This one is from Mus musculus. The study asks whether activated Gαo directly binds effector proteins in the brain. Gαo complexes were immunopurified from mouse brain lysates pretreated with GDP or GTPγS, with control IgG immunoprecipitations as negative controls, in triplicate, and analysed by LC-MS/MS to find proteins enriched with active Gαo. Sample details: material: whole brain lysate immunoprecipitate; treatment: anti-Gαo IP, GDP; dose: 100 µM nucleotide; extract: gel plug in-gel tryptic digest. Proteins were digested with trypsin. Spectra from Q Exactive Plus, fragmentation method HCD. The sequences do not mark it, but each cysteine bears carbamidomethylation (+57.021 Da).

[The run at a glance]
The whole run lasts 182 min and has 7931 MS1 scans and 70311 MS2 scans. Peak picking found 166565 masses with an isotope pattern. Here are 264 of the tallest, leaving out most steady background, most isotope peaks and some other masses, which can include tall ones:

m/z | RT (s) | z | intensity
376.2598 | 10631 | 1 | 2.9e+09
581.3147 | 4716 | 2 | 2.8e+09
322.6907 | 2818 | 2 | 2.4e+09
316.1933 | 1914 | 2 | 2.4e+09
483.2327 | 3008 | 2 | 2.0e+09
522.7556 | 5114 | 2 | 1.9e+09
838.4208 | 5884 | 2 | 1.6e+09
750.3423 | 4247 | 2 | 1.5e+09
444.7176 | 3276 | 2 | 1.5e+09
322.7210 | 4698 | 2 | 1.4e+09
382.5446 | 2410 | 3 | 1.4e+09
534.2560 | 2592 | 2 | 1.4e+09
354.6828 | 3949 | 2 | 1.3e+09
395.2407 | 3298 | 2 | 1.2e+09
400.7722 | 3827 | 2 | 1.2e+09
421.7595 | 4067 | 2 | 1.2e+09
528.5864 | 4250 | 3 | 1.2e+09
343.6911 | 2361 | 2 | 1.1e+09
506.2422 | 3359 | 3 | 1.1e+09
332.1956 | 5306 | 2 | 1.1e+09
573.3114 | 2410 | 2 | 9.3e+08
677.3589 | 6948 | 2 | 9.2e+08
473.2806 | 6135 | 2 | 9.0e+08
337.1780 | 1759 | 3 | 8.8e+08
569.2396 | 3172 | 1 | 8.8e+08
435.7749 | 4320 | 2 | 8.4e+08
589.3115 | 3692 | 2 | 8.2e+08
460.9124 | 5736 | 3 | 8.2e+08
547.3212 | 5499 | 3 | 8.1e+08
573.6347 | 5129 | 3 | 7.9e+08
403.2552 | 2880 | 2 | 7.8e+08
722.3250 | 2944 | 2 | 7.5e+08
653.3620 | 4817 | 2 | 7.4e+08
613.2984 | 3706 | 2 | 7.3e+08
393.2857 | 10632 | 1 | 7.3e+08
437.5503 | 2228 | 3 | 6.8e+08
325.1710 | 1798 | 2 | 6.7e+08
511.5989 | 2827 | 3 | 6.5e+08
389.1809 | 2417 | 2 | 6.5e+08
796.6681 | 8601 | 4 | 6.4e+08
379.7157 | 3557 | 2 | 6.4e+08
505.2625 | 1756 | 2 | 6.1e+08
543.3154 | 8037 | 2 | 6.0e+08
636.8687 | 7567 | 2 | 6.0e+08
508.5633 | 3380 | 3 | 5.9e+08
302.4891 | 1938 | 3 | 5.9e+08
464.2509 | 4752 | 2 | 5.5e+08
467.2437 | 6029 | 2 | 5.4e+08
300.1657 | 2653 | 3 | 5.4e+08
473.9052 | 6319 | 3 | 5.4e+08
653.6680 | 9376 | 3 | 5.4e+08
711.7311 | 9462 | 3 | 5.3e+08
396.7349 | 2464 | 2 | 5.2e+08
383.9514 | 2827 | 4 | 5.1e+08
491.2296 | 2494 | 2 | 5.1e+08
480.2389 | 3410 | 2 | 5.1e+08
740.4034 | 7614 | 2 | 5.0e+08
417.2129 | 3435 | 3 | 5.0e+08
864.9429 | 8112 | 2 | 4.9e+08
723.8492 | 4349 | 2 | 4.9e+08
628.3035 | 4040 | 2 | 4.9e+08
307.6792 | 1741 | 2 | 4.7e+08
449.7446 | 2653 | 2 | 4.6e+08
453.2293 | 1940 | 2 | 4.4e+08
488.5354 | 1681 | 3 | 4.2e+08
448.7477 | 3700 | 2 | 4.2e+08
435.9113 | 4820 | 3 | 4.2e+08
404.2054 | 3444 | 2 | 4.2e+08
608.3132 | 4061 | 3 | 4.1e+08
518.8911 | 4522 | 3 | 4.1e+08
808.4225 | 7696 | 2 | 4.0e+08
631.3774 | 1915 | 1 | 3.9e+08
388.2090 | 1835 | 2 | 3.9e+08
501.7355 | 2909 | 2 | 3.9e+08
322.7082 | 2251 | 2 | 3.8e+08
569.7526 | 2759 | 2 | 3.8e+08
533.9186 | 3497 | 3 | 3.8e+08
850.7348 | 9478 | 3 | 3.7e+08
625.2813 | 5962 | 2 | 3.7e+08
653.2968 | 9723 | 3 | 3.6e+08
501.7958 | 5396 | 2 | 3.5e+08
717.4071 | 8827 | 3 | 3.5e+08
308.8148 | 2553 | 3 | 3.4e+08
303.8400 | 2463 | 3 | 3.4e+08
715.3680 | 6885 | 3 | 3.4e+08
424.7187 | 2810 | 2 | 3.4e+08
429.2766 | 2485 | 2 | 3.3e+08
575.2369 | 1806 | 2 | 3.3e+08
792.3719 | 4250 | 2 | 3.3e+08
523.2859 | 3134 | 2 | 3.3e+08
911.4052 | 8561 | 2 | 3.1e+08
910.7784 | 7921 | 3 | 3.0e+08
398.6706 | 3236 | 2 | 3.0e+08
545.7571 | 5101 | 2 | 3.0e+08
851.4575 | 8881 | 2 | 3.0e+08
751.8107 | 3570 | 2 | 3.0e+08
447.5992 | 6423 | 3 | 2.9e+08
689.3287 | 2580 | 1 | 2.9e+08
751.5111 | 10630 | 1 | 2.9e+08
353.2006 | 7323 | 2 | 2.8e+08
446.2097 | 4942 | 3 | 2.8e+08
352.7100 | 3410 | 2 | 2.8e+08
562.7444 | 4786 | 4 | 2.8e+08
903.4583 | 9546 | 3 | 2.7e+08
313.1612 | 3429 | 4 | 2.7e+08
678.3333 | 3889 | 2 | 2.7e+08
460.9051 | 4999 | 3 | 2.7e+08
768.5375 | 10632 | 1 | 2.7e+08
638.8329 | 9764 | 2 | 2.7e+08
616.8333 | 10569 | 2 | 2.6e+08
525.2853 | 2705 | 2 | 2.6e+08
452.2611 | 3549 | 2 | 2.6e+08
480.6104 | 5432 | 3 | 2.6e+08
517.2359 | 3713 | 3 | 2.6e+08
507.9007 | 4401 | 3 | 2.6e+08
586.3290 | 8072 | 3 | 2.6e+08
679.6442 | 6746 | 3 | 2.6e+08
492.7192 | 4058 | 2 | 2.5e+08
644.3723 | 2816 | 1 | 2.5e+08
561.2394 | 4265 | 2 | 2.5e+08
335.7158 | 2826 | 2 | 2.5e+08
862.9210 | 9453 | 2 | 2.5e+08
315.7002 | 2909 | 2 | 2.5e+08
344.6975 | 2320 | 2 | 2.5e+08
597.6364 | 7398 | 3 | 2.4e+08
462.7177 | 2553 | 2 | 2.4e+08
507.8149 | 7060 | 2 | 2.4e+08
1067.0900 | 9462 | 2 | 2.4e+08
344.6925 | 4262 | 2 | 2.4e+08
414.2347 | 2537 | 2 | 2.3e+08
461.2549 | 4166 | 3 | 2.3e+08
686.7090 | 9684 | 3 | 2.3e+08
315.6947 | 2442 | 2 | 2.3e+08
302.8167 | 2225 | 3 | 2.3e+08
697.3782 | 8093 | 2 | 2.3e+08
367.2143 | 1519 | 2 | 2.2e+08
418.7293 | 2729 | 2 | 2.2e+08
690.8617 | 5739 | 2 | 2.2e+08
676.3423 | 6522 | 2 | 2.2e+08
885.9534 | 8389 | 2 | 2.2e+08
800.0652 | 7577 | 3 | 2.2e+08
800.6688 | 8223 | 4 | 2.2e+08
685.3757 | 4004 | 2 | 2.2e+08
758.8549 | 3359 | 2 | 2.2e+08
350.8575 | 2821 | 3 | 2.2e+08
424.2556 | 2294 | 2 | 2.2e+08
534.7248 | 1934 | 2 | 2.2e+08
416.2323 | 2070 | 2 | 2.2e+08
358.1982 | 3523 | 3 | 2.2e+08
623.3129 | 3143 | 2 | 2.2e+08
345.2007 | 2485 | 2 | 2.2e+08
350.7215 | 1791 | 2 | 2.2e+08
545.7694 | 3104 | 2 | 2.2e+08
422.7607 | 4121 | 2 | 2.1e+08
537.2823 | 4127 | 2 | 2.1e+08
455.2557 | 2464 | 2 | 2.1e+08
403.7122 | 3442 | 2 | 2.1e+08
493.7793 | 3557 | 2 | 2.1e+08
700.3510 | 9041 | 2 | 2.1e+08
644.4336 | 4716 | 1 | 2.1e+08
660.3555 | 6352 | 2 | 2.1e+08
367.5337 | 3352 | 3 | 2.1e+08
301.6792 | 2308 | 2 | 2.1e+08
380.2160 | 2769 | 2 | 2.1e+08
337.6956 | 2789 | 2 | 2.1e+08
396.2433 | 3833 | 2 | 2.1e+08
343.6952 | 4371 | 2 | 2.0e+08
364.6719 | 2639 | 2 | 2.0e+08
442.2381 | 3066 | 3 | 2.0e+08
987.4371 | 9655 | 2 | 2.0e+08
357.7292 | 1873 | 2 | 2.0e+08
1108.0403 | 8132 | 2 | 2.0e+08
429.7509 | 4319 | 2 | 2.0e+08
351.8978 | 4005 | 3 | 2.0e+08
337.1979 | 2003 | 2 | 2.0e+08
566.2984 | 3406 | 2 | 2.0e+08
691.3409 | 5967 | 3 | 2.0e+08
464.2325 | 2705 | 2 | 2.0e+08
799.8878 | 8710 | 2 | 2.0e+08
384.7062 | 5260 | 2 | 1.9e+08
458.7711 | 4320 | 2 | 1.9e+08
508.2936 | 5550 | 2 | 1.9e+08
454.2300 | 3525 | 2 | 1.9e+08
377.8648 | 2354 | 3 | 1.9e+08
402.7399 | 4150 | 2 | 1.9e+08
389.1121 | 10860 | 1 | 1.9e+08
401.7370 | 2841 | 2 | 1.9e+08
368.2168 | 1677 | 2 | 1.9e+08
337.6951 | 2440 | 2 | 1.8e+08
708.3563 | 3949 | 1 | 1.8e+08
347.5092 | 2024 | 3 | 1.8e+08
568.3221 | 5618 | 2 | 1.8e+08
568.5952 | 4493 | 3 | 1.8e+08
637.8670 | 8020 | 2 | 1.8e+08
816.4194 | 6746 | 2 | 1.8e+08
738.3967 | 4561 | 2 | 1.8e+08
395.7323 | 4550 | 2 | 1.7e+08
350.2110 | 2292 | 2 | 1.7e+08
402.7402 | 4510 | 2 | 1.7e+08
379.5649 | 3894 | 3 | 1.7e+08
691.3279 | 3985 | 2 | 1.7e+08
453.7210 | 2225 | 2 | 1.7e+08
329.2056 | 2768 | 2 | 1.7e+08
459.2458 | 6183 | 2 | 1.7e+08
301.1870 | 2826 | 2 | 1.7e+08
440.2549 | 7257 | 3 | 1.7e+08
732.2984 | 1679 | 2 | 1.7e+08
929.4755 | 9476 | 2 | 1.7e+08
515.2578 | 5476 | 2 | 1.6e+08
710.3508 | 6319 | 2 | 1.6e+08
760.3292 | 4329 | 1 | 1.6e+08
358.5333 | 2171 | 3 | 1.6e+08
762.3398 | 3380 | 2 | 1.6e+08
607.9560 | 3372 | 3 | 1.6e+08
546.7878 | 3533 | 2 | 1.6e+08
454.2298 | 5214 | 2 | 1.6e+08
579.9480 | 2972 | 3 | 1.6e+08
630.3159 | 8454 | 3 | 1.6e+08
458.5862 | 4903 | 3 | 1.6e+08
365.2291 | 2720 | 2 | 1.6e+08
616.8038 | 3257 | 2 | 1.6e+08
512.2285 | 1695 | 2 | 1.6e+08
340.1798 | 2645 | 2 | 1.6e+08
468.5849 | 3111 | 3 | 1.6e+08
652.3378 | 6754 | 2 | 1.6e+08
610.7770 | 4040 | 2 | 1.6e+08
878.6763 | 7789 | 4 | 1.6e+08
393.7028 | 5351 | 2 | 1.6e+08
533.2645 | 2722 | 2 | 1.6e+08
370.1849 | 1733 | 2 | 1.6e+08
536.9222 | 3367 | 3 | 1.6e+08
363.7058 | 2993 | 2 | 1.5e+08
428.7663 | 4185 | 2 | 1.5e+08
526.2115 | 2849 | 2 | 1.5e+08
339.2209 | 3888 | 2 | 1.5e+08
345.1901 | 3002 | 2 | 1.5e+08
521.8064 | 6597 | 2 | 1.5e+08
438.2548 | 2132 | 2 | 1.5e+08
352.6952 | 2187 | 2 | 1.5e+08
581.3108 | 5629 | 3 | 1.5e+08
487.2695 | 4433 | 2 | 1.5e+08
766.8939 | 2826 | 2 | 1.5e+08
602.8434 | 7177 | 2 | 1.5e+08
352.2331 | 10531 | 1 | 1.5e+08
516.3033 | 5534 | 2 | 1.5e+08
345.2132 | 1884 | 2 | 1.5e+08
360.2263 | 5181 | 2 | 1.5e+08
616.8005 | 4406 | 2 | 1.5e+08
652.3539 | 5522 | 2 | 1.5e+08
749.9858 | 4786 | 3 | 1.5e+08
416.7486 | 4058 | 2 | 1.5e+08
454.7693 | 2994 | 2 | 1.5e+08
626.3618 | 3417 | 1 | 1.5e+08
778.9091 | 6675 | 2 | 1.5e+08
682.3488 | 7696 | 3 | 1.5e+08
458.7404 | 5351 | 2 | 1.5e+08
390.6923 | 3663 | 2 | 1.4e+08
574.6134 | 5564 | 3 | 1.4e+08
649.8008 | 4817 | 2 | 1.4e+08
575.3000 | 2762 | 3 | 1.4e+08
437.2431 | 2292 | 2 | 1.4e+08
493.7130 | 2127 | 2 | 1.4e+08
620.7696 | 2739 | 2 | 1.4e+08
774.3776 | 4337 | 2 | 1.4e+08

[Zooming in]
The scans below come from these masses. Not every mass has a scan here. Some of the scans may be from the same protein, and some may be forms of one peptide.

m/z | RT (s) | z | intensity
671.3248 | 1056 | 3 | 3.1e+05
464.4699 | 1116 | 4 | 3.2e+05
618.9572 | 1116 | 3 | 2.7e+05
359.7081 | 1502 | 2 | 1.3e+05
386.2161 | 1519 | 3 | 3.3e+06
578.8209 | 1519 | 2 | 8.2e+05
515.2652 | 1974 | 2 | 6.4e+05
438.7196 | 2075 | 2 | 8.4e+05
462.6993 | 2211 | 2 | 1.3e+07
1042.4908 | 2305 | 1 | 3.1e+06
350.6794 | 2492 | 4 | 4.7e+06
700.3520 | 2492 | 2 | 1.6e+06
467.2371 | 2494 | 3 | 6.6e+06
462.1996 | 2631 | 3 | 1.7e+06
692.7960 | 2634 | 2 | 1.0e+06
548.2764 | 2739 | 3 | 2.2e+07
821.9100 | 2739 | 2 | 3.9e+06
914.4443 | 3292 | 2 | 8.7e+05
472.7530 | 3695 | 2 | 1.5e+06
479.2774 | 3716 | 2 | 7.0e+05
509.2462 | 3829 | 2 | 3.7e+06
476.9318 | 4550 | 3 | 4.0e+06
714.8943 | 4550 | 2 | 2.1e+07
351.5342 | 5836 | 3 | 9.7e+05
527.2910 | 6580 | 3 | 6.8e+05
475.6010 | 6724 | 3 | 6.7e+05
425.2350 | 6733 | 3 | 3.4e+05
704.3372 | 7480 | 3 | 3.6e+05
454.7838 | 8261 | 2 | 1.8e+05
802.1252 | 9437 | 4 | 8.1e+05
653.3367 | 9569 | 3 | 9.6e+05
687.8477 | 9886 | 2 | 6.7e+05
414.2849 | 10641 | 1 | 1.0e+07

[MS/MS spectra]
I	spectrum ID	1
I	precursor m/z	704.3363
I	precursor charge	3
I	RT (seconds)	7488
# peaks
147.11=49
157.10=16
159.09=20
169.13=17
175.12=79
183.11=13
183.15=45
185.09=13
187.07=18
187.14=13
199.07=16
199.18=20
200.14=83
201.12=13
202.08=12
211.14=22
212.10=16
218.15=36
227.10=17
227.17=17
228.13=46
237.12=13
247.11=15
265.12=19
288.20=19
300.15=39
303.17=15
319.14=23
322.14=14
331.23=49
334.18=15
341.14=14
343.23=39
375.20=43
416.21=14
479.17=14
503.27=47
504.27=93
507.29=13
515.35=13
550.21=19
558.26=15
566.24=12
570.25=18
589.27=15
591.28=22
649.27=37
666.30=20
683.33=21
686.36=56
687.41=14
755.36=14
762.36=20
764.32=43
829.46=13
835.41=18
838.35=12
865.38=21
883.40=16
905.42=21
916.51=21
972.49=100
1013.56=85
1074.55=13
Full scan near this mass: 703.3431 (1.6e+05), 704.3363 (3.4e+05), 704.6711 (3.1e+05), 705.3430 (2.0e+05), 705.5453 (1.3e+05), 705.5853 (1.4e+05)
Suggested sequence: NLFMQM[Oxidation]GMEPSENAAIIAK [55%] / NLFM[Oxidation]QMGMEPSENAAIIAK [25%] / NLFMQMGM[Oxidation]EPSENAAIIAK [15%]
From: Neurabin-1 (Ppp1r9a, H3BJD6)
Fragment annotation under the best match: y1 +K 147.11, y2 +A 218.15, y3 +I 331.23, y5 +AI 515.35, y8 +ENA 829.46, y9 +S 916.51, y10 +P 1013.56, y10²⁺ 507.29, b2 +NL 228.13, b3 +F 375.20, b7 838.35, y2-NH3 201.12, b6-NH3 764.32, a2 200.14, internal PSENAA 570.25

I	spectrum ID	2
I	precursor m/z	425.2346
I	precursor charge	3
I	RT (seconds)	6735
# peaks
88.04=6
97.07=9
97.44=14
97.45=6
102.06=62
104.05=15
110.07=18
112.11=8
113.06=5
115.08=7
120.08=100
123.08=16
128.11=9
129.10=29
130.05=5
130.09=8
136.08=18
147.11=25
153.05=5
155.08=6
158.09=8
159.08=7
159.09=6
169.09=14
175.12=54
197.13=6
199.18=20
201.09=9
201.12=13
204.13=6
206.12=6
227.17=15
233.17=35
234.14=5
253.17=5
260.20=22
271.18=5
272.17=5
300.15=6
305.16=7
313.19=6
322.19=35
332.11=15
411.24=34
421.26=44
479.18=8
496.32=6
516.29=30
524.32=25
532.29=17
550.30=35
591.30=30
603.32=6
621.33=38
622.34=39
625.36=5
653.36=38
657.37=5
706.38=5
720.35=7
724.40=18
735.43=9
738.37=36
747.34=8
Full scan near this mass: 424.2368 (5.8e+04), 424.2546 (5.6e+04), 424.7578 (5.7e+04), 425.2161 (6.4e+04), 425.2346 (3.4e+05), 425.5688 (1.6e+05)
Suggested sequence: [Delta:H(2)C(2)]-IRDLEAEVFR [60%] / another sequence or form [40%]
From: Neurabin-1 (Ppp1r9a, H3BJD6), if the peptide is right
Fragment annotation: y1 +R 175.12, y2 +F 322.19, y3 +V 421.26, y4 +E 550.30, y5 +A 621.33, b3 +[Delta:H(2)C(2)]-IRD 411.24, b3²⁺ 206.12, b4 +L 524.32, b5 +E 653.36, b6 +A 724.40, y1-NH3 158.09, y2-NH3 305.16, y4-H2O 532.29, y5-H2O 603.32, a1 112.11, a4 496.32, internal EA 201.09, internal AEV 300.15, immonium D 88.04, immonium E 102.06, immonium F 120.08

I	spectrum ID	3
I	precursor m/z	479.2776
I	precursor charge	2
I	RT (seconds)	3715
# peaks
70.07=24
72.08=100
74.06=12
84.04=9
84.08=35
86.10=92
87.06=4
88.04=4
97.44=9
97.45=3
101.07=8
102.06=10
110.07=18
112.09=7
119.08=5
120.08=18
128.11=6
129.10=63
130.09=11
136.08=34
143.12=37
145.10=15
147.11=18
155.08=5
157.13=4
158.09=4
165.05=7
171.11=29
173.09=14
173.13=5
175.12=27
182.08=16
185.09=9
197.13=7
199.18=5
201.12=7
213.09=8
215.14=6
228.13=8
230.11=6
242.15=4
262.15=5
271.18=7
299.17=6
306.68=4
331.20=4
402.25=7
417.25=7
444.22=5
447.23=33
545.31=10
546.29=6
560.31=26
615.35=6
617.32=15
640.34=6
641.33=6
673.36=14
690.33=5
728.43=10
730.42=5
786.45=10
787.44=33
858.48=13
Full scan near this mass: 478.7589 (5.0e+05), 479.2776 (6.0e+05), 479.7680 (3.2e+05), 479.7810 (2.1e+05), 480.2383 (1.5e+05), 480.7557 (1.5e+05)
Suggested sequence: VAGGLLGSGAR [99%]
From: Leucine zipper putative tumor suppressor 2 (Lzts2, Q91YU6)
Fragment annotation: y1 +R 175.12, y5 447.23, y6 +L 560.31, y8 +GL 730.42, y9 +G 787.44, y10 +A 858.48, b2 +VA 171.11, b3 +G 228.13, y1-NH3 158.09, a2 143.12, internal AGGL 299.17, immonium V 72.08, immonium L/I 86.10, immonium R-NH3 112.09

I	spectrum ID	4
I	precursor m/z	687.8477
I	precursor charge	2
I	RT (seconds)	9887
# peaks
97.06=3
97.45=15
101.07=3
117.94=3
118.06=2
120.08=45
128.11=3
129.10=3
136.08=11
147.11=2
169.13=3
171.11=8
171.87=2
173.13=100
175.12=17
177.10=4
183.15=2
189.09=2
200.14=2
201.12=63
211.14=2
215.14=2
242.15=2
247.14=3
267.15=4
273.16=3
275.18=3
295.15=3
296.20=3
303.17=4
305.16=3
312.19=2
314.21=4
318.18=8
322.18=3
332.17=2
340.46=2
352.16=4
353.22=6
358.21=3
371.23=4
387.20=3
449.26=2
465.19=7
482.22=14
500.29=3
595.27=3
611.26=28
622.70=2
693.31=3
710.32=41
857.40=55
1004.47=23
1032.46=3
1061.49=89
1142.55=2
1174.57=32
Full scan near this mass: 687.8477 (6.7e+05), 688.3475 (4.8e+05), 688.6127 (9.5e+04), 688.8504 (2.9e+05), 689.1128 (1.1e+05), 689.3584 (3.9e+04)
Suggested sequence: SIIGFFVECFR [99%]
From: A-type potassium channel modulatory protein DPP6 (Dpp6, Q9Z218)
Fragment annotation: y1 +R 175.12, y2 +F 322.18, y3 +C 482.22, y4 +E 611.26, y5 +V 710.32, y6 +F 857.40, y7 +F 1004.47, y8 +G 1061.49, y9 +I 1174.57, b2 +SI 201.12, b3 +I 314.21, b4 +G 371.23, y2-NH3 305.16, y3-NH3 465.19, b3-H2O 296.20, b4-H2O 353.22, b5-H2O 500.29, a2 173.13, internal IG 171.11, internal FV 247.14, internal FF-CO 267.15, internal FF 295.15, internal IGF 318.18, internal GFF 352.16, immonium F 120.08

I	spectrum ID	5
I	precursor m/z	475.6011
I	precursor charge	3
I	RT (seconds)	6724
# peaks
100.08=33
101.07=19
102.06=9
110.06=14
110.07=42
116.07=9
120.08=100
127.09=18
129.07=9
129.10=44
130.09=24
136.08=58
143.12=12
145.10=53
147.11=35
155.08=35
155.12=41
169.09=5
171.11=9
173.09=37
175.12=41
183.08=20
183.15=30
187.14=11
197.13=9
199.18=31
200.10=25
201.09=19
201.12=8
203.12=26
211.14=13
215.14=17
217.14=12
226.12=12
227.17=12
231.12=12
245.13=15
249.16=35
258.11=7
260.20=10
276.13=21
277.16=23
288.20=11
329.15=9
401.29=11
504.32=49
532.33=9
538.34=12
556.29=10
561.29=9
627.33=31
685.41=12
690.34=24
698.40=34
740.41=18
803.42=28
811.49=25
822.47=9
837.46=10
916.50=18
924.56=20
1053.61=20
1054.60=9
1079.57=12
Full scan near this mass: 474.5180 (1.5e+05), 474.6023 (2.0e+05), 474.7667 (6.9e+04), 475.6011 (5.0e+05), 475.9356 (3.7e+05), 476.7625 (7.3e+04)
Suggested sequence: ATAQELLGHPFLK [99%]
From: Serine/threonine-protein kinase PAK 5 (Pak5, Q8C015)
Fragment annotation: y1 +K 147.11, y2 +L 260.20, y4 +PF 504.32, y6 +GH 698.40, y7 +L 811.49, y8 +L 924.56, y9 +E 1053.61, b2 +AT 173.09, y1-H2O 129.10, y1-NH3 130.09, b2-H2O 155.08, b3-H2O 226.12, a2 145.10, internal AQE 329.15, immonium Q 101.07, immonium E 102.06, immonium H 110.07, immonium F 120.08

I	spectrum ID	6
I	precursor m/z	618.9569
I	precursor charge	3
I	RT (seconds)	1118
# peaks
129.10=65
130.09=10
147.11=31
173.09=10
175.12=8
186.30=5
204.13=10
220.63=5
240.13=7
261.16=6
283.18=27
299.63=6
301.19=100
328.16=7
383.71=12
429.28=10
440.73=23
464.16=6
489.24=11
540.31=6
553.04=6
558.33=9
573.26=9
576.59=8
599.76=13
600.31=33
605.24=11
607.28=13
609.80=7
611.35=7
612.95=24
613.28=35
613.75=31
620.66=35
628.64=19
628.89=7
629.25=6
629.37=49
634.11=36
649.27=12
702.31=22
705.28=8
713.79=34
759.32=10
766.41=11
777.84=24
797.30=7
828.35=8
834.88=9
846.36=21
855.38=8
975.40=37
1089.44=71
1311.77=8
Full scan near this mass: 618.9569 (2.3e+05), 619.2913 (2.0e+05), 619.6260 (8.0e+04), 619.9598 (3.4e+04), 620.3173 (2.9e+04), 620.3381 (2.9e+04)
Suggested sequence: TRGEEEGSENHAEKPGK [99%]
From: Calmin (Clmn, Q8C5W0)
Fragment annotation: y1 +K 147.11, y2 +G 204.13, y3 +P 301.19, y4 +K 429.28, y5 +E 558.33, y6 +A 629.37, y7 +H 766.41, y7²⁺ 383.71, y8²⁺ +N 440.73, b5 573.26, b6 +E 702.31, b7 +G 759.32, b8 +S 846.36, b9 +E 975.40, b10 +N 1089.44, b11²⁺ +H 613.75, b12²⁺ +A 649.27, b13²⁺ +E 713.79, b14²⁺ +K 777.84, y1-H2O 129.10, y1-NH3 130.09, y3-H2O 283.18, y5-H2O 540.31, y6-H2O 611.35, b8-H2O 828.35, b11-NH3²⁺ 605.24, b13-NH3²⁺ 705.28, parent-H2O³⁺ 612.95, parent-NH3³⁺ 613.28

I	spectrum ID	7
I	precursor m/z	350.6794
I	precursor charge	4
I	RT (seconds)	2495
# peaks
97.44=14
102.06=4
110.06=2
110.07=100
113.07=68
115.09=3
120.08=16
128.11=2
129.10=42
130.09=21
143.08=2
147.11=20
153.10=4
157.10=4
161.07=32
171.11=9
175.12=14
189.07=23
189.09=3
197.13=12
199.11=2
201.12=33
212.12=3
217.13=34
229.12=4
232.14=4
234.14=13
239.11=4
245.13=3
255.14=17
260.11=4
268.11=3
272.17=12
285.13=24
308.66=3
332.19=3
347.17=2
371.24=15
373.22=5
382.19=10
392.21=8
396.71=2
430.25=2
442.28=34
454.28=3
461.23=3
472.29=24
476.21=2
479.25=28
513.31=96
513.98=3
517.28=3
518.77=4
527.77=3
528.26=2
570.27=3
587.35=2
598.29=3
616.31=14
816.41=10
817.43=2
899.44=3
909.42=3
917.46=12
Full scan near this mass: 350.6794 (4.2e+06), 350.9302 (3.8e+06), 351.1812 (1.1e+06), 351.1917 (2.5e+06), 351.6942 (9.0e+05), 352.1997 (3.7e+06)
Suggested sequence: TPFHTSLHSGTSK [99%]
From: Dematin (Dmtn, Q9WV69)
Fragment annotation: y1 +K 147.11, y2 +S 234.14, y4 +GT 392.21, y5 +S 479.25, y6 +H 616.31, y6²⁺ 308.66, y8 +SL 816.41, y9 +T 917.46, y10²⁺ +H 527.77, b2 +TP 199.11, b8²⁺ 461.23, y1-H2O 129.10, y1-NH3 130.09, y6-H2O 598.29, y9-H2O 899.44, y10-H2O²⁺ 518.77, a2 171.11, internal PFH 382.19, internal PFHTS 570.27, immonium H 110.07, immonium F 120.08

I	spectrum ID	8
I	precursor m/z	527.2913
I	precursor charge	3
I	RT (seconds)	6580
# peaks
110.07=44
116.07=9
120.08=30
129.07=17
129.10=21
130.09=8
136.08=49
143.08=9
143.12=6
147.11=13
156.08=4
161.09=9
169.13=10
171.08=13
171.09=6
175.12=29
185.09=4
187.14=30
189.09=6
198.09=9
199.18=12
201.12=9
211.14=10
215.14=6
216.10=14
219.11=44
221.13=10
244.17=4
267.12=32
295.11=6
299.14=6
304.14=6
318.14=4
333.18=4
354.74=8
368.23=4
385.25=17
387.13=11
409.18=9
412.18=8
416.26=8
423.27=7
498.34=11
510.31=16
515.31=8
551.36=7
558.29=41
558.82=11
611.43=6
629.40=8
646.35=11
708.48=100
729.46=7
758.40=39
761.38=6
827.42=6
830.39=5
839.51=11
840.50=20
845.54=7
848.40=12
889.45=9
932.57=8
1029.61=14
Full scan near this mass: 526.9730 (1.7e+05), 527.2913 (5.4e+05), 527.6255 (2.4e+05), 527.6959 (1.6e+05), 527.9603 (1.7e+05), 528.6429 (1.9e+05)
Suggested sequence: GASTFSPSHPLLPLR [99%]
From: Calmodulin-regulated spectrin-associated protein 1 (Camsap1, A2AHC3)
Fragment annotation: y1 +R 175.12, y3 +PL 385.25, y4 +L 498.34, y5 +L 611.43, y6 +P 708.48, y6²⁺ 354.74, y7 +H 845.54, y7²⁺ 423.27, y8 +S 932.57, y9 +P 1029.61, y9²⁺ 515.31, y10²⁺ +S 558.82, b2 +GA 129.07, b3 +S 216.10, y3-NH3 368.23, b3-H2O 198.09, b4-H2O 299.14, internal SPSH 409.18, immonium H 110.07, immonium F 120.08

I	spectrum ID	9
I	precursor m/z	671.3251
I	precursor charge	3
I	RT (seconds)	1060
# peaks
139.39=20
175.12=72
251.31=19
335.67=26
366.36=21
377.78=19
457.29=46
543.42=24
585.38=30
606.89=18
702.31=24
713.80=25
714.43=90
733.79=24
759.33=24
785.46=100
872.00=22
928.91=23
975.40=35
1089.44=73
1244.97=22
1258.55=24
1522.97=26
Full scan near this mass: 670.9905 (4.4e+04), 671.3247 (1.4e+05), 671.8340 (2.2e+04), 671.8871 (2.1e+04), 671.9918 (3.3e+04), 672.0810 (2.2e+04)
Suggested sequence: TRGEEEGSENHAEKPGKR selected as M+1 [99%]
From: Calmin (Clmn, Q8C5W0)
Fragment annotation: y1 +R 175.12, y4 +PGK 457.29, y5 +K 585.38, y6 +E 714.43, y7 +A 785.46, b6 702.31, b7 +G 759.33, b9 +SE 975.40, b10 +N 1089.44, b13²⁺ +HAE 713.80

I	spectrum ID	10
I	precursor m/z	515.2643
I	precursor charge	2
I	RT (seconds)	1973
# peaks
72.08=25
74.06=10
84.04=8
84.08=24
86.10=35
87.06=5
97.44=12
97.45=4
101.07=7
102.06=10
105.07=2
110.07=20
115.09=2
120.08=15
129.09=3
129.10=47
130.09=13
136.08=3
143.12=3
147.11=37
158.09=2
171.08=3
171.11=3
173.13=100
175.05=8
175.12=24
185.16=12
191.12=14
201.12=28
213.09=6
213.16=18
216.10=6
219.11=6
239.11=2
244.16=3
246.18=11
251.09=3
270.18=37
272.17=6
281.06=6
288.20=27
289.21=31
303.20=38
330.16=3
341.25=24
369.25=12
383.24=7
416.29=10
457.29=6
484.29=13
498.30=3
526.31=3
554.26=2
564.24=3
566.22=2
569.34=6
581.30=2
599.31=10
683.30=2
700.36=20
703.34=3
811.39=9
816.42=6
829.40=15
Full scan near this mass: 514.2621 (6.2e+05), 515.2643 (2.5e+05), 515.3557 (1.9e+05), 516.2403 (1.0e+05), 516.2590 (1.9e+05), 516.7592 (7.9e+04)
Suggested sequence: SLETN[Deamidated]THVK [99%]
From: Tropomodulin-2 (Tmod2, Q9JKK7)
Fragment annotation: y1 +K 147.11, y2 +V 246.18, y3 +H 383.24, y4 +T 484.29, y5 +N[Deamidated] 599.31, y6 +T 700.36, y7 +E 829.40, b2 +SL 201.12, b3 +E 330.16, y1-H2O 129.10, y1-NH3 130.09, y5-H2O 581.30, y7-H2O 811.39, a2 173.13, internal TH 239.11, immonium V 72.08, immonium T 74.06, immonium E-H2O 84.04, immonium K-NH3 84.08, immonium L/I 86.10, immonium E 102.06, immonium H 110.07

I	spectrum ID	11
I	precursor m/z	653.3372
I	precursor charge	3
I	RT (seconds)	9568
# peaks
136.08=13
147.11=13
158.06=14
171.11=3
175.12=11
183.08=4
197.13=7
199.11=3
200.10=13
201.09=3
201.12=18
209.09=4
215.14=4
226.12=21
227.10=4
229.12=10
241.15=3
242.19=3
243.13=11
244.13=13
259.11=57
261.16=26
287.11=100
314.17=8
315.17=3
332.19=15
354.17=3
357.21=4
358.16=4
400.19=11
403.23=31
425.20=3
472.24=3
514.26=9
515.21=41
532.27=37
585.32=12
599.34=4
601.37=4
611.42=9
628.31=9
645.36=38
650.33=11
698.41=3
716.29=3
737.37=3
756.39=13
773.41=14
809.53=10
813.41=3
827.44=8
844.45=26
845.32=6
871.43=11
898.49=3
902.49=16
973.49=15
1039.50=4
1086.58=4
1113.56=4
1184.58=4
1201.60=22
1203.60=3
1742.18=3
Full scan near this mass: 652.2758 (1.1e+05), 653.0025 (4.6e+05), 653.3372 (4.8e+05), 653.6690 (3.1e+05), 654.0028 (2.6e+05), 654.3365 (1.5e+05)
Suggested sequence: none found

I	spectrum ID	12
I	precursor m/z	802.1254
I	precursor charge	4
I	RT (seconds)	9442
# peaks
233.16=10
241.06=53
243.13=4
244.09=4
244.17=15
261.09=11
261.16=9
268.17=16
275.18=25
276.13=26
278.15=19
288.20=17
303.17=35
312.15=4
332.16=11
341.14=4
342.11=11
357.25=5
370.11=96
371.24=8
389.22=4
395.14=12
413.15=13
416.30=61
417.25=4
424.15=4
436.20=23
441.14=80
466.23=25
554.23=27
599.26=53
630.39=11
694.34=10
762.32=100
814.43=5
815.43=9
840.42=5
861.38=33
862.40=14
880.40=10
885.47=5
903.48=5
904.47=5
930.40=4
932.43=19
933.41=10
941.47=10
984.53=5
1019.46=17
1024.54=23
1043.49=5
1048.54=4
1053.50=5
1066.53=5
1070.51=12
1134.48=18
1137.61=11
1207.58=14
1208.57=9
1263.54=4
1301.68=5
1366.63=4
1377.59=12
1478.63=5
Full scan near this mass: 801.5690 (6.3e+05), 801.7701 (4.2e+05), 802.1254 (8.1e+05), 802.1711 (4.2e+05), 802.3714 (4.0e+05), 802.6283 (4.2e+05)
Suggested sequence: LTAVTSASTAYMELSSLTNEDSAVYYCTR selected as M+1 [90%]
From: Immunoglobulin heavy variable V1-5 (Ighv1-5, A0A0A6YWG2)
Fragment annotation: y3 +CTR 436.20, y4 +Y 599.26, y5 +Y 762.32, y6 +V 861.38, y7 +A 932.43, y8 +S 1019.46, y9 +D 1134.48, y10 +E 1263.54, y11 +N 1377.59, y12 +T 1478.63, b10 903.48, b11 +Y 1066.53, b3-H2O 268.17, b9-H2O 814.43, b10-H2O 885.47, b11-H2O 1048.54, b9-H2O iso1 815.43

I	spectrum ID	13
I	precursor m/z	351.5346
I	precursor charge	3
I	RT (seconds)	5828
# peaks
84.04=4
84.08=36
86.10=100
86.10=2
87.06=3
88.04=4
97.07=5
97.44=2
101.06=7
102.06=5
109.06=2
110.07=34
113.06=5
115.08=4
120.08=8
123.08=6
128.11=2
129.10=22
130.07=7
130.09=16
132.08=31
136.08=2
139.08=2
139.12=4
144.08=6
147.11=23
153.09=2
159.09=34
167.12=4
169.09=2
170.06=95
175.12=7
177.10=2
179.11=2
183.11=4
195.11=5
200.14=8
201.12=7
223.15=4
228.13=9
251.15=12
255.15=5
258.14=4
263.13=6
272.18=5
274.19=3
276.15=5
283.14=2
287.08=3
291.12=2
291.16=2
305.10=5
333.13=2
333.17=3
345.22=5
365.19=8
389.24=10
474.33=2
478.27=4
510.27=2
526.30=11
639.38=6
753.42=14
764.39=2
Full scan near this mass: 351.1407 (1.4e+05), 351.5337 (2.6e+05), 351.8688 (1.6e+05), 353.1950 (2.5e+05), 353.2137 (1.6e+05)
Suggested sequence: WINLHLEK [99%]
From: Calmin (Clmn, Q8C5W0)
Fragment annotation: y1 +K 147.11, y2 +E 276.15, y3 +L 389.24, y4 +H 526.30, y5 +L 639.38, y6 +N 753.42, y1-H2O 129.10, y1-NH3 130.09, y2-H2O 258.14, b4-NH3 510.27, a2 272.18, internal IN-CO 200.14, internal LH-CO 223.15, internal IN 228.13, internal LH 251.15, internal NLH 365.19, internal INLH 478.27, immonium E-H2O 84.04, immonium K-NH3 84.08, immonium L/I 86.10, immonium N 87.06, immonium E 102.06, immonium H 110.07, immonium W 159.09

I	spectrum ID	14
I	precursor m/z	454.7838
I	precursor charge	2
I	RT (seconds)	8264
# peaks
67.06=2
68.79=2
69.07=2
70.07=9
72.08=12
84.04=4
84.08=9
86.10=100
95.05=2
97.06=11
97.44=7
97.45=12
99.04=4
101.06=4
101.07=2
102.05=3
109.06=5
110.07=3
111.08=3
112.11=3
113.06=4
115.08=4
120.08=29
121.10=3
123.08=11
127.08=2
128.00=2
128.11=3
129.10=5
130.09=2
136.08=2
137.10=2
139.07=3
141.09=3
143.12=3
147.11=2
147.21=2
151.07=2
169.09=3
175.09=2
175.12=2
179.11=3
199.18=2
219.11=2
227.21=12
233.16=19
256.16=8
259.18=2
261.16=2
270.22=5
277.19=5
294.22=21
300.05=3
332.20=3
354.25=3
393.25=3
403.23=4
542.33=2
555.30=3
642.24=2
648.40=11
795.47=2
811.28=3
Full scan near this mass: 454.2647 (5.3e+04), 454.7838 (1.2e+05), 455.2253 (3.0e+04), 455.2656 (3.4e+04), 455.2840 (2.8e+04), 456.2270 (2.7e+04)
Suggested sequence: IFALAFVK [45%] / another sequence or form [55%]
From: Dedicator of cytokinesis protein 1 (Dock1, Q8BUR4), if the peptide is right
Fragment annotation: y1 +K 147.11, y3 +FV 393.25, y6 +ALA 648.40, y7 +F 795.47, b2 +IF 261.16, b3 +A 332.20, y1-H2O 129.10, y1-NH3 130.09, a2 233.16, internal FA 219.11, internal ALA 256.16, internal FALA 403.23, immonium V 72.08, immonium K-NH3 84.08, immonium L/I 86.10, immonium F 120.08

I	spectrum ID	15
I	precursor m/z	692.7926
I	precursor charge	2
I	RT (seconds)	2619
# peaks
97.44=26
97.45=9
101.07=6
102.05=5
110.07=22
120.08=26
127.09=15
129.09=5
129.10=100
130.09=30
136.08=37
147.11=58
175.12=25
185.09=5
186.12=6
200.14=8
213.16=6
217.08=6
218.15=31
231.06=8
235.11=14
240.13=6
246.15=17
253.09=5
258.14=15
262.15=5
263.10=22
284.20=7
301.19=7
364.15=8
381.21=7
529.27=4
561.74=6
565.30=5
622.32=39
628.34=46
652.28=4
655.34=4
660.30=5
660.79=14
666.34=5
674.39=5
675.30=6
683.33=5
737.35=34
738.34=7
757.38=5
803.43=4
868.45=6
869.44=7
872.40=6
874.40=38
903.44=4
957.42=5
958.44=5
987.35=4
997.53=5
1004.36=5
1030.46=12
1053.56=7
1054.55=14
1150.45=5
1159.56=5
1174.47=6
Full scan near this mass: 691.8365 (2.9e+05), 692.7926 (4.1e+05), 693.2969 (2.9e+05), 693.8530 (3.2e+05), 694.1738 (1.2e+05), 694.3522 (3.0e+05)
Suggested sequence: FDTM[Oxidation]HDGPSYAK [99%]
From: Neurabin-1 (Ppp1r9a, H3BJD6)
Fragment annotation: y1 +K 147.11, y2 +A 218.15, y3 +Y 381.21, y5 +PS 565.30, y6 +G 622.32, y7 +D 737.35, y8 +H 874.40, b2 +FD 263.10, b3 +T 364.15, y1-H2O 129.10, y1-NH3 130.09, y2-H2O 200.14, b11-CH4SO 1174.47, a2 235.11, parent-CH4SO²⁺ 660.79, internal PS 185.09, internal DT 217.08, internal HD 253.09, immonium H 110.07, immonium F 120.08, immonium Y 136.08

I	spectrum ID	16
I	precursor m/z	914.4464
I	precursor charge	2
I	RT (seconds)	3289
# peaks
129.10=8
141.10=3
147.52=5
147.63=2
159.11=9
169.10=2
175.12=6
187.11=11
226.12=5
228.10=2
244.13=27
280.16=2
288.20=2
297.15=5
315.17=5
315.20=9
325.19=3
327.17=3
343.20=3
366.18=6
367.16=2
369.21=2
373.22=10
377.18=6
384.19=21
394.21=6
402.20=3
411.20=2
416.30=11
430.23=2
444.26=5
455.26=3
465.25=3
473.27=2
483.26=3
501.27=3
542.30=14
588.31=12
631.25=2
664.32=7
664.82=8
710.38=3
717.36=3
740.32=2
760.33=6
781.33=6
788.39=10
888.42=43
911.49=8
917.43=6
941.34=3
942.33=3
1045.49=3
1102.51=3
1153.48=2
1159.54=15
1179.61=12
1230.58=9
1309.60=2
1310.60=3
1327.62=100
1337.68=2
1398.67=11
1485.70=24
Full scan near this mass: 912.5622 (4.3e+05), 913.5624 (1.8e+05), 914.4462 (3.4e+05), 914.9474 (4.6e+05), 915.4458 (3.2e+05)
Suggested sequence: SVGVSAPAGGQEAEGSAPTR [99%]
From: Megakaryocyte-associated tyrosine-protein kinase (Matk, P41242)
Fragment annotation: y1 +R 175.12, y3 +PT 373.22, y4 +A 444.26, y6 +GS 588.31, y7 +E 717.36, y8 +A 788.39, y9 +E 917.43, y10 +Q 1045.49, y11 +G 1102.51, y12 +G 1159.54, y13 +A 1230.58, y14 +P 1327.62, y14²⁺ 664.32, y15 +A 1398.67, y16 +S 1485.70, b2 +SV 187.11, b3 +G 244.13, b4 +V 343.20, b5 +S 430.23, b6 +A 501.27, y14-H2O 1309.60, y14-NH3 1310.60, b2-H2O 169.10, b3-H2O 226.12, b4-H2O 325.19, b6-H2O 483.26, a2 159.11, a4 315.20, a6 473.27, internal APAG 297.15, internal GVSA 315.17, internal SAPA 327.17, internal PAGGQ 411.20, y14²⁺ iso1 664.82

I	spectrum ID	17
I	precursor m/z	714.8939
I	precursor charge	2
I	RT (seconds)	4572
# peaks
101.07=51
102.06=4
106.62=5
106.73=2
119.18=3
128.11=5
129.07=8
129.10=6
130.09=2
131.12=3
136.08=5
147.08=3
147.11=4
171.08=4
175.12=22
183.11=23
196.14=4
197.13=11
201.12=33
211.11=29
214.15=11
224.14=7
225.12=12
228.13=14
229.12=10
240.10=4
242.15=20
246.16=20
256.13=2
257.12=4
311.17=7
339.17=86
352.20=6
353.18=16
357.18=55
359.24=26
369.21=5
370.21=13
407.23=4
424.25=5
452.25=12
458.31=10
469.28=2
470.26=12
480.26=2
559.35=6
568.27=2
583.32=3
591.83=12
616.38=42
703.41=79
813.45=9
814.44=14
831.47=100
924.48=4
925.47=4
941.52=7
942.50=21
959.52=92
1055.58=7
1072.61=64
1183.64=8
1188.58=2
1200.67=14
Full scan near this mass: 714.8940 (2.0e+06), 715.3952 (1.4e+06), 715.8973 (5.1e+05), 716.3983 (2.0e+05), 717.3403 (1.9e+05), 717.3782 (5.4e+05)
Suggested sequence: EVQLQQSGTVLAR [99%]
From: Immunoglobulin heavy variable V1-5 (Ighv1-5, A0A0A6YWG2)
Fragment annotation: y1 +R 175.12, y2 +A 246.16, y3 +L 359.24, y4 +V 458.31, y5 +T 559.35, y6 +G 616.38, y7 +S 703.41, y8 +Q 831.47, y9 +Q 959.52, y10 +L 1072.61, y11 +Q 1200.67, b2 +EV 229.12, b3 +Q 357.18, b4 +L 470.26, y8-H2O 813.45, y8-NH3 814.44, y8-H2O²⁺ 407.23, y9-H2O 941.52, y9-NH3 942.50, y10-NH3 1055.58, y11-H2O²⁺ 591.83, b2-H2O 211.11, b3-H2O 339.17, b4-H2O 452.25, a1 102.06, a2 201.12, internal QL-CO 214.15, internal VQ 228.13, internal QL 242.15, internal QQ 257.12, internal QLQ 370.21, internal VQLQ 469.28, immonium Q 101.07

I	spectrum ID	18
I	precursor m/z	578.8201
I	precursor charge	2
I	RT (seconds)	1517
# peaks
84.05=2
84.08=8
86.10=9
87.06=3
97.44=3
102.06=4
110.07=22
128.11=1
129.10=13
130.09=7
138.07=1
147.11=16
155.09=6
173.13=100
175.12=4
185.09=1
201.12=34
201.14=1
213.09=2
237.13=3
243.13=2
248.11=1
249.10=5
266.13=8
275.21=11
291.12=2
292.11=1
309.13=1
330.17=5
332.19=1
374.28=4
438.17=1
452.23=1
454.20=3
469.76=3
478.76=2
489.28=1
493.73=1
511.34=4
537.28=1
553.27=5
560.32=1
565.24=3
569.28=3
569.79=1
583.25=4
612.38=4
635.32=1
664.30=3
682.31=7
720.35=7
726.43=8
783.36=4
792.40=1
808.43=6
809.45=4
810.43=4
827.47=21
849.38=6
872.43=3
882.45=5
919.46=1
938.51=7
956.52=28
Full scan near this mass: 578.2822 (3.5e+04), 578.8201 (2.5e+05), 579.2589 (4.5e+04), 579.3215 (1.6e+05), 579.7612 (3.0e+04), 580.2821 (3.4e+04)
Relative to scan 10, this peptide measures about 127.11 Da heavier. Shared peaks include that scan's b2, b3 and y1. Shifted by that mass: that scan's y5 to 726.43 (y6 here), y6 to 827.47 (y7 here), y7 to 956.52 (y8 here).
Suggested sequence: SLETNTHVKK [99%]
From: Tropomodulin-2 (Tmod2, Q9JKK7)
Fragment annotation: y1 +K 147.11, y2 +K 275.21, y3 +V 374.28, y4 +H 511.34, y5 +T 612.38, y6 +N 726.43, y7 +T 827.47, y8 +E 956.52, y8²⁺ 478.76, b2 +SL 201.12, b3 +E 330.17, b7 783.36, y1-H2O 129.10, y1-NH3 130.09, y8-H2O 938.51, y8-H2O²⁺ 469.76, a2 173.13, internal HV 237.13, internal LE 243.13, internal NTHV 452.23, immonium E-H2O 84.05, immonium K-NH3 84.08, immonium L/I 86.10, immonium N 87.06, immonium E 102.06, immonium H 110.07

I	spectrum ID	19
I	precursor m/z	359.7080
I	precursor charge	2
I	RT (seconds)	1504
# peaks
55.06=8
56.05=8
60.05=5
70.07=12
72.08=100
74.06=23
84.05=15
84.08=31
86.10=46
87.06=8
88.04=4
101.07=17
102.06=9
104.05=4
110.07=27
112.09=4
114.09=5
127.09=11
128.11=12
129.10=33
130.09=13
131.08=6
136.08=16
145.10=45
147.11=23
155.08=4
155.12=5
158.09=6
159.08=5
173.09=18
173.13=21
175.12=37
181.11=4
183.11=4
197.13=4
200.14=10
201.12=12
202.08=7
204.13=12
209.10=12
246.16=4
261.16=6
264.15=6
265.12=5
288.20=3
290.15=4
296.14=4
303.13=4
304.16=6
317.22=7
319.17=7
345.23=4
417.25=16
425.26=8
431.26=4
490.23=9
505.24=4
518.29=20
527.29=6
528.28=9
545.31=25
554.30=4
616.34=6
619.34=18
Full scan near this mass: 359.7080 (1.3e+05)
Suggested sequence: VTSNLGK [99%]
From: Dematin (Dmtn, Q9WV69)
Fragment annotation: y1 +K 147.11, y2 +G 204.13, y3 +L 317.22, y4 +N 431.26, y5 +S 518.29, y6 +T 619.34, b2 +VT 201.12, y1-H2O 129.10, y1-NH3 130.09, b2-H2O 183.11, a2 173.13, internal TSN 303.13, immonium S 60.05, immonium V 72.08, immonium T 74.06, immonium K-NH3 84.08, immonium L/I 86.10, immonium N 87.06

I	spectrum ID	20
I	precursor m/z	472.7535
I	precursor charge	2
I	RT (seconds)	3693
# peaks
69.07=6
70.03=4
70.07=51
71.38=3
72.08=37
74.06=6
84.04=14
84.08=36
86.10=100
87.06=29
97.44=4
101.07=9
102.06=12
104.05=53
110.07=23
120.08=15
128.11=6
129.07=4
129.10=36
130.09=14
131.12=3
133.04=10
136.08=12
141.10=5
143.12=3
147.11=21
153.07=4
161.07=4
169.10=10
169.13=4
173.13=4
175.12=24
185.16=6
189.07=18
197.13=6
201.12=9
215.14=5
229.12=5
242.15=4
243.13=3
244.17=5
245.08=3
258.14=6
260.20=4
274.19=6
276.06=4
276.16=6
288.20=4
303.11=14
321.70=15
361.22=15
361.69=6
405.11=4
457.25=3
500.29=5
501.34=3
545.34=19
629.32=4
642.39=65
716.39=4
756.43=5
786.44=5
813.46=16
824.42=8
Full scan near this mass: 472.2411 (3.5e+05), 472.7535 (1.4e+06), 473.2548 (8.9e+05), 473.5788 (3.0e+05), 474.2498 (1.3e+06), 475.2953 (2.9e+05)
Suggested sequence: MGNPALSVR [99%]
From: Trafficking protein particle complex subunit 9 (Trappc9, Q3U0M1)
Fragment annotation: y1 +R 175.12, y2 +V 274.19, y3 +S 361.22, y5 +AL 545.34, y6 +P 642.39, y6²⁺ 321.70, y7 +N 756.43, y8 +G 813.46, b2 +MG 189.07, b3 +N 303.11, a2 161.07, internal PA-CO 141.10, internal PA 169.10, internal LS-CO 173.13, internal LS 201.12, immonium P 70.07, immonium V 72.08, immonium L/I 86.10, immonium N 87.06, immonium M 104.05

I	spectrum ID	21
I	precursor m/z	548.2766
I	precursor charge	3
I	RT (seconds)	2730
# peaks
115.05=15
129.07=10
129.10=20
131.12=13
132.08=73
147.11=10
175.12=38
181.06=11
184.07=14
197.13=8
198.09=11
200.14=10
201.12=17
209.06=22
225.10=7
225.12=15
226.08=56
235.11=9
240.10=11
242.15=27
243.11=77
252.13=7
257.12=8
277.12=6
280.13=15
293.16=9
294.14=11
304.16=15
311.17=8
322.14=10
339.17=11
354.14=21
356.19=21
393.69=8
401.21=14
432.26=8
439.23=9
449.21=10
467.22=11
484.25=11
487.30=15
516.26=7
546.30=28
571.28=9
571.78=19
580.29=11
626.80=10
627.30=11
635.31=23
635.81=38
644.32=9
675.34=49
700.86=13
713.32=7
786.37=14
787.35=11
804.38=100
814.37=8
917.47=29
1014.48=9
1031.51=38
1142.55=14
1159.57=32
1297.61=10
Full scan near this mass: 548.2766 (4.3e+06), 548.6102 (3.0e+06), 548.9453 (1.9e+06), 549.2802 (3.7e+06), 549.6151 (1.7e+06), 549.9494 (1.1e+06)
Suggested sequence: NQLQQNIEENKER [99%]
From: Neurabin-1 (Ppp1r9a, H3BJD6)
Fragment annotation: y1 +R 175.12, y2 +E 304.16, y3 +K 432.26, y4 +N 546.30, y5 +E 675.34, y6 +E 804.38, y7 +I 917.47, y8 +N 1031.51, y8²⁺ 516.26, y9 +Q 1159.57, y9²⁺ 580.29, y10²⁺ +Q 644.32, y11²⁺ +L 700.86, b2 +NQ 243.11, b3 +L 356.19, b4 +Q 484.25, y6-H2O 786.37, y6-NH3 787.35, y6-H2O²⁺ 393.69, y8-NH3 1014.48, y9-NH3 1142.55, y9-H2O²⁺ 571.28, y9-NH3²⁺ 571.78, y10-H2O²⁺ 635.31, y10-NH3²⁺ 635.81, b2-H2O 225.10, b2-NH3 226.08, b3-NH3 339.17, b4-NH3 467.22, internal QL 242.15, internal QQ 257.12

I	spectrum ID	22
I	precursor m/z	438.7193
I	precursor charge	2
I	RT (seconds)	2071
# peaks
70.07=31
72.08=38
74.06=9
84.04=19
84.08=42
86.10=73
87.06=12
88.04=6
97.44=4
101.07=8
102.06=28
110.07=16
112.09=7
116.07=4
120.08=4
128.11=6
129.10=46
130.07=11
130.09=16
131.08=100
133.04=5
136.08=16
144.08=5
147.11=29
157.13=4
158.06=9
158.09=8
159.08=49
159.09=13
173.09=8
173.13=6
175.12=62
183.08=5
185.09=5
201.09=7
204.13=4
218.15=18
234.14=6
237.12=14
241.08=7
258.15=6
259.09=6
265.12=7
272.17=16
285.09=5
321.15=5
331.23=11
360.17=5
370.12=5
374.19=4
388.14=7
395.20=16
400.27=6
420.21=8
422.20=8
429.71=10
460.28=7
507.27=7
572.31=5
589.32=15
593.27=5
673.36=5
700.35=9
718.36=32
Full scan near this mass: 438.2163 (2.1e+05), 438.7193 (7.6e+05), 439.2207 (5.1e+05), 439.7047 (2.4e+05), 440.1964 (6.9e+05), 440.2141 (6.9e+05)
Suggested sequence: SAEEELAK [99%]
From: Megakaryocyte-associated tyrosine-protein kinase (Matk, P41242)
Fragment annotation: y1 +K 147.11, y2 +A 218.15, y3 +L 331.23, y4 +E 460.28, y5 +E 589.32, y6 +E 718.36, y7²⁺ +A 395.20, b2 +SA 159.08, y1-H2O 129.10, y1-NH3 130.09, y6-H2O 700.35, a2 131.08, internal EEE-H2O 370.12, internal EEE 388.14, immonium E-H2O 84.04, immonium K-NH3 84.08, immonium L/I 86.10, immonium E 102.06

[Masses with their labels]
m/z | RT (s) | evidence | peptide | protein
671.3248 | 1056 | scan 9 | TRGEEEGSENHAEKPGKR selected as M+1 | Clmn
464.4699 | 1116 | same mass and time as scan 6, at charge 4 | TRGEEEGSENHAEKPGK | Clmn
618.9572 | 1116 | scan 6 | TRGEEEGSENHAEKPGK | Clmn
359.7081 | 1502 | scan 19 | VTSNLGK | Dmtn
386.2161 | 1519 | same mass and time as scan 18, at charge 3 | SLETNTHVKK | Tmod2
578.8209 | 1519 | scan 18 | SLETNTHVKK | Tmod2
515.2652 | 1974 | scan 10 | SLETN[Deamidated]THVK | Tmod2
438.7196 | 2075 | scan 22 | SAEEELAK | Matk
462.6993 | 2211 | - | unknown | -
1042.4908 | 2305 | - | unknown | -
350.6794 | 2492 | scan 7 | TPFHTSLHSGTSK | Dmtn
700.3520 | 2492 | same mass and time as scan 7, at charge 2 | TPFHTSLHSGTSK | Dmtn
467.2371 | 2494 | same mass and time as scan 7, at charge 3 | TPFHTSLHSGTSK | Dmtn
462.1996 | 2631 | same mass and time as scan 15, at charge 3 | FDTM[Oxidation]HDGPSYAK | Ppp1r9a
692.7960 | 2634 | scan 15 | FDTM[Oxidation]HDGPSYAK | Ppp1r9a
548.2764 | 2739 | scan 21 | NQLQQNIEENKER | Ppp1r9a
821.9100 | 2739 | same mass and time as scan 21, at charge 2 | NQLQQNIEENKER | Ppp1r9a
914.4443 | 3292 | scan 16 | SVGVSAPAGGQEAEGSAPTR | Matk
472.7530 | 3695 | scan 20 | MGNPALSVR | Trappc9
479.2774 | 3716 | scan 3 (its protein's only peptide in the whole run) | VAGGLLGSGAR | Lzts2 (rests on one peptide)
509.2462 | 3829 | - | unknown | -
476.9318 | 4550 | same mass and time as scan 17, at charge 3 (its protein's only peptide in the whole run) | EVQLQQSGTVLAR | Ighv1-5 (rests on one peptide)
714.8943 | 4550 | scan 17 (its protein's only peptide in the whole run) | EVQLQQSGTVLAR | Ighv1-5 (rests on one peptide)
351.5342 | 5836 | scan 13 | WINLHLEK | Clmn
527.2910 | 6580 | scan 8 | GASTFSPSHPLLPLR | Camsap1
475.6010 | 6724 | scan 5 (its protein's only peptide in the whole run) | ATAQELLGHPFLK | Pak5 (rests on one peptide)
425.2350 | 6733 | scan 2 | [Delta:H(2)C(2)]-IRDLEAEVFR (uncertain) | Ppp1r9a, if the peptide is right
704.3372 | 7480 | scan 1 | NLFMQM[Oxidation]GMEPSENAAIIAK (site uncertain) | Ppp1r9a
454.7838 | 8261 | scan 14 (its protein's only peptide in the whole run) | IFALAFVK (only a guess) | Dock1, if the peptide is right (rests on one peptide)
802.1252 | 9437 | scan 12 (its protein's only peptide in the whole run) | LTAVTSASTAYMELSSLTNEDSAVYYCTR selected as M+1 | Ighv1-5 (rests on one peptide)
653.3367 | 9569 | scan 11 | unknown | -
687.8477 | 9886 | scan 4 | SIIGFFVECFR | Dpp6
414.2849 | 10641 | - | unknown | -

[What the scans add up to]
- Scans 1, 15 and 21: 3 peptides of Neurabin-1 (Ppp1r9a, H3BJD6). These scans cover residues 68-86, 127-138 and 717-729 of its 1292 residues. Scan 2 may belong here too.
- Scans 6, 9 and 13: 3 peptides of Calmin (Clmn, Q8C5W0). These scans cover residues 41-48 and 600-617 of its 1052 residues.
- Scans 7 and 19: 2 peptides of Dematin (Dmtn, Q9WV69). These scans cover residues 244-250 and 274-286 of its 405 residues.
- Scans 10 and 18: 2 peptides of Tropomodulin-2 (Tmod2, Q9JKK7). These scans cover residues 221-230 of its 351 residues.
- Scans 12 and 17: 2 peptides of Immunoglobulin heavy variable V1-5 (Ighv1-5, A0A0A6YWG2). These scans cover residues 20-32 and 89-117 of its 117 residues.
- Scans 16 and 22: 2 peptides of Megakaryocyte-associated tyrosine-protein kinase (Matk, P41242). These scans cover residues 216-223 and 482-501 of its 505 residues.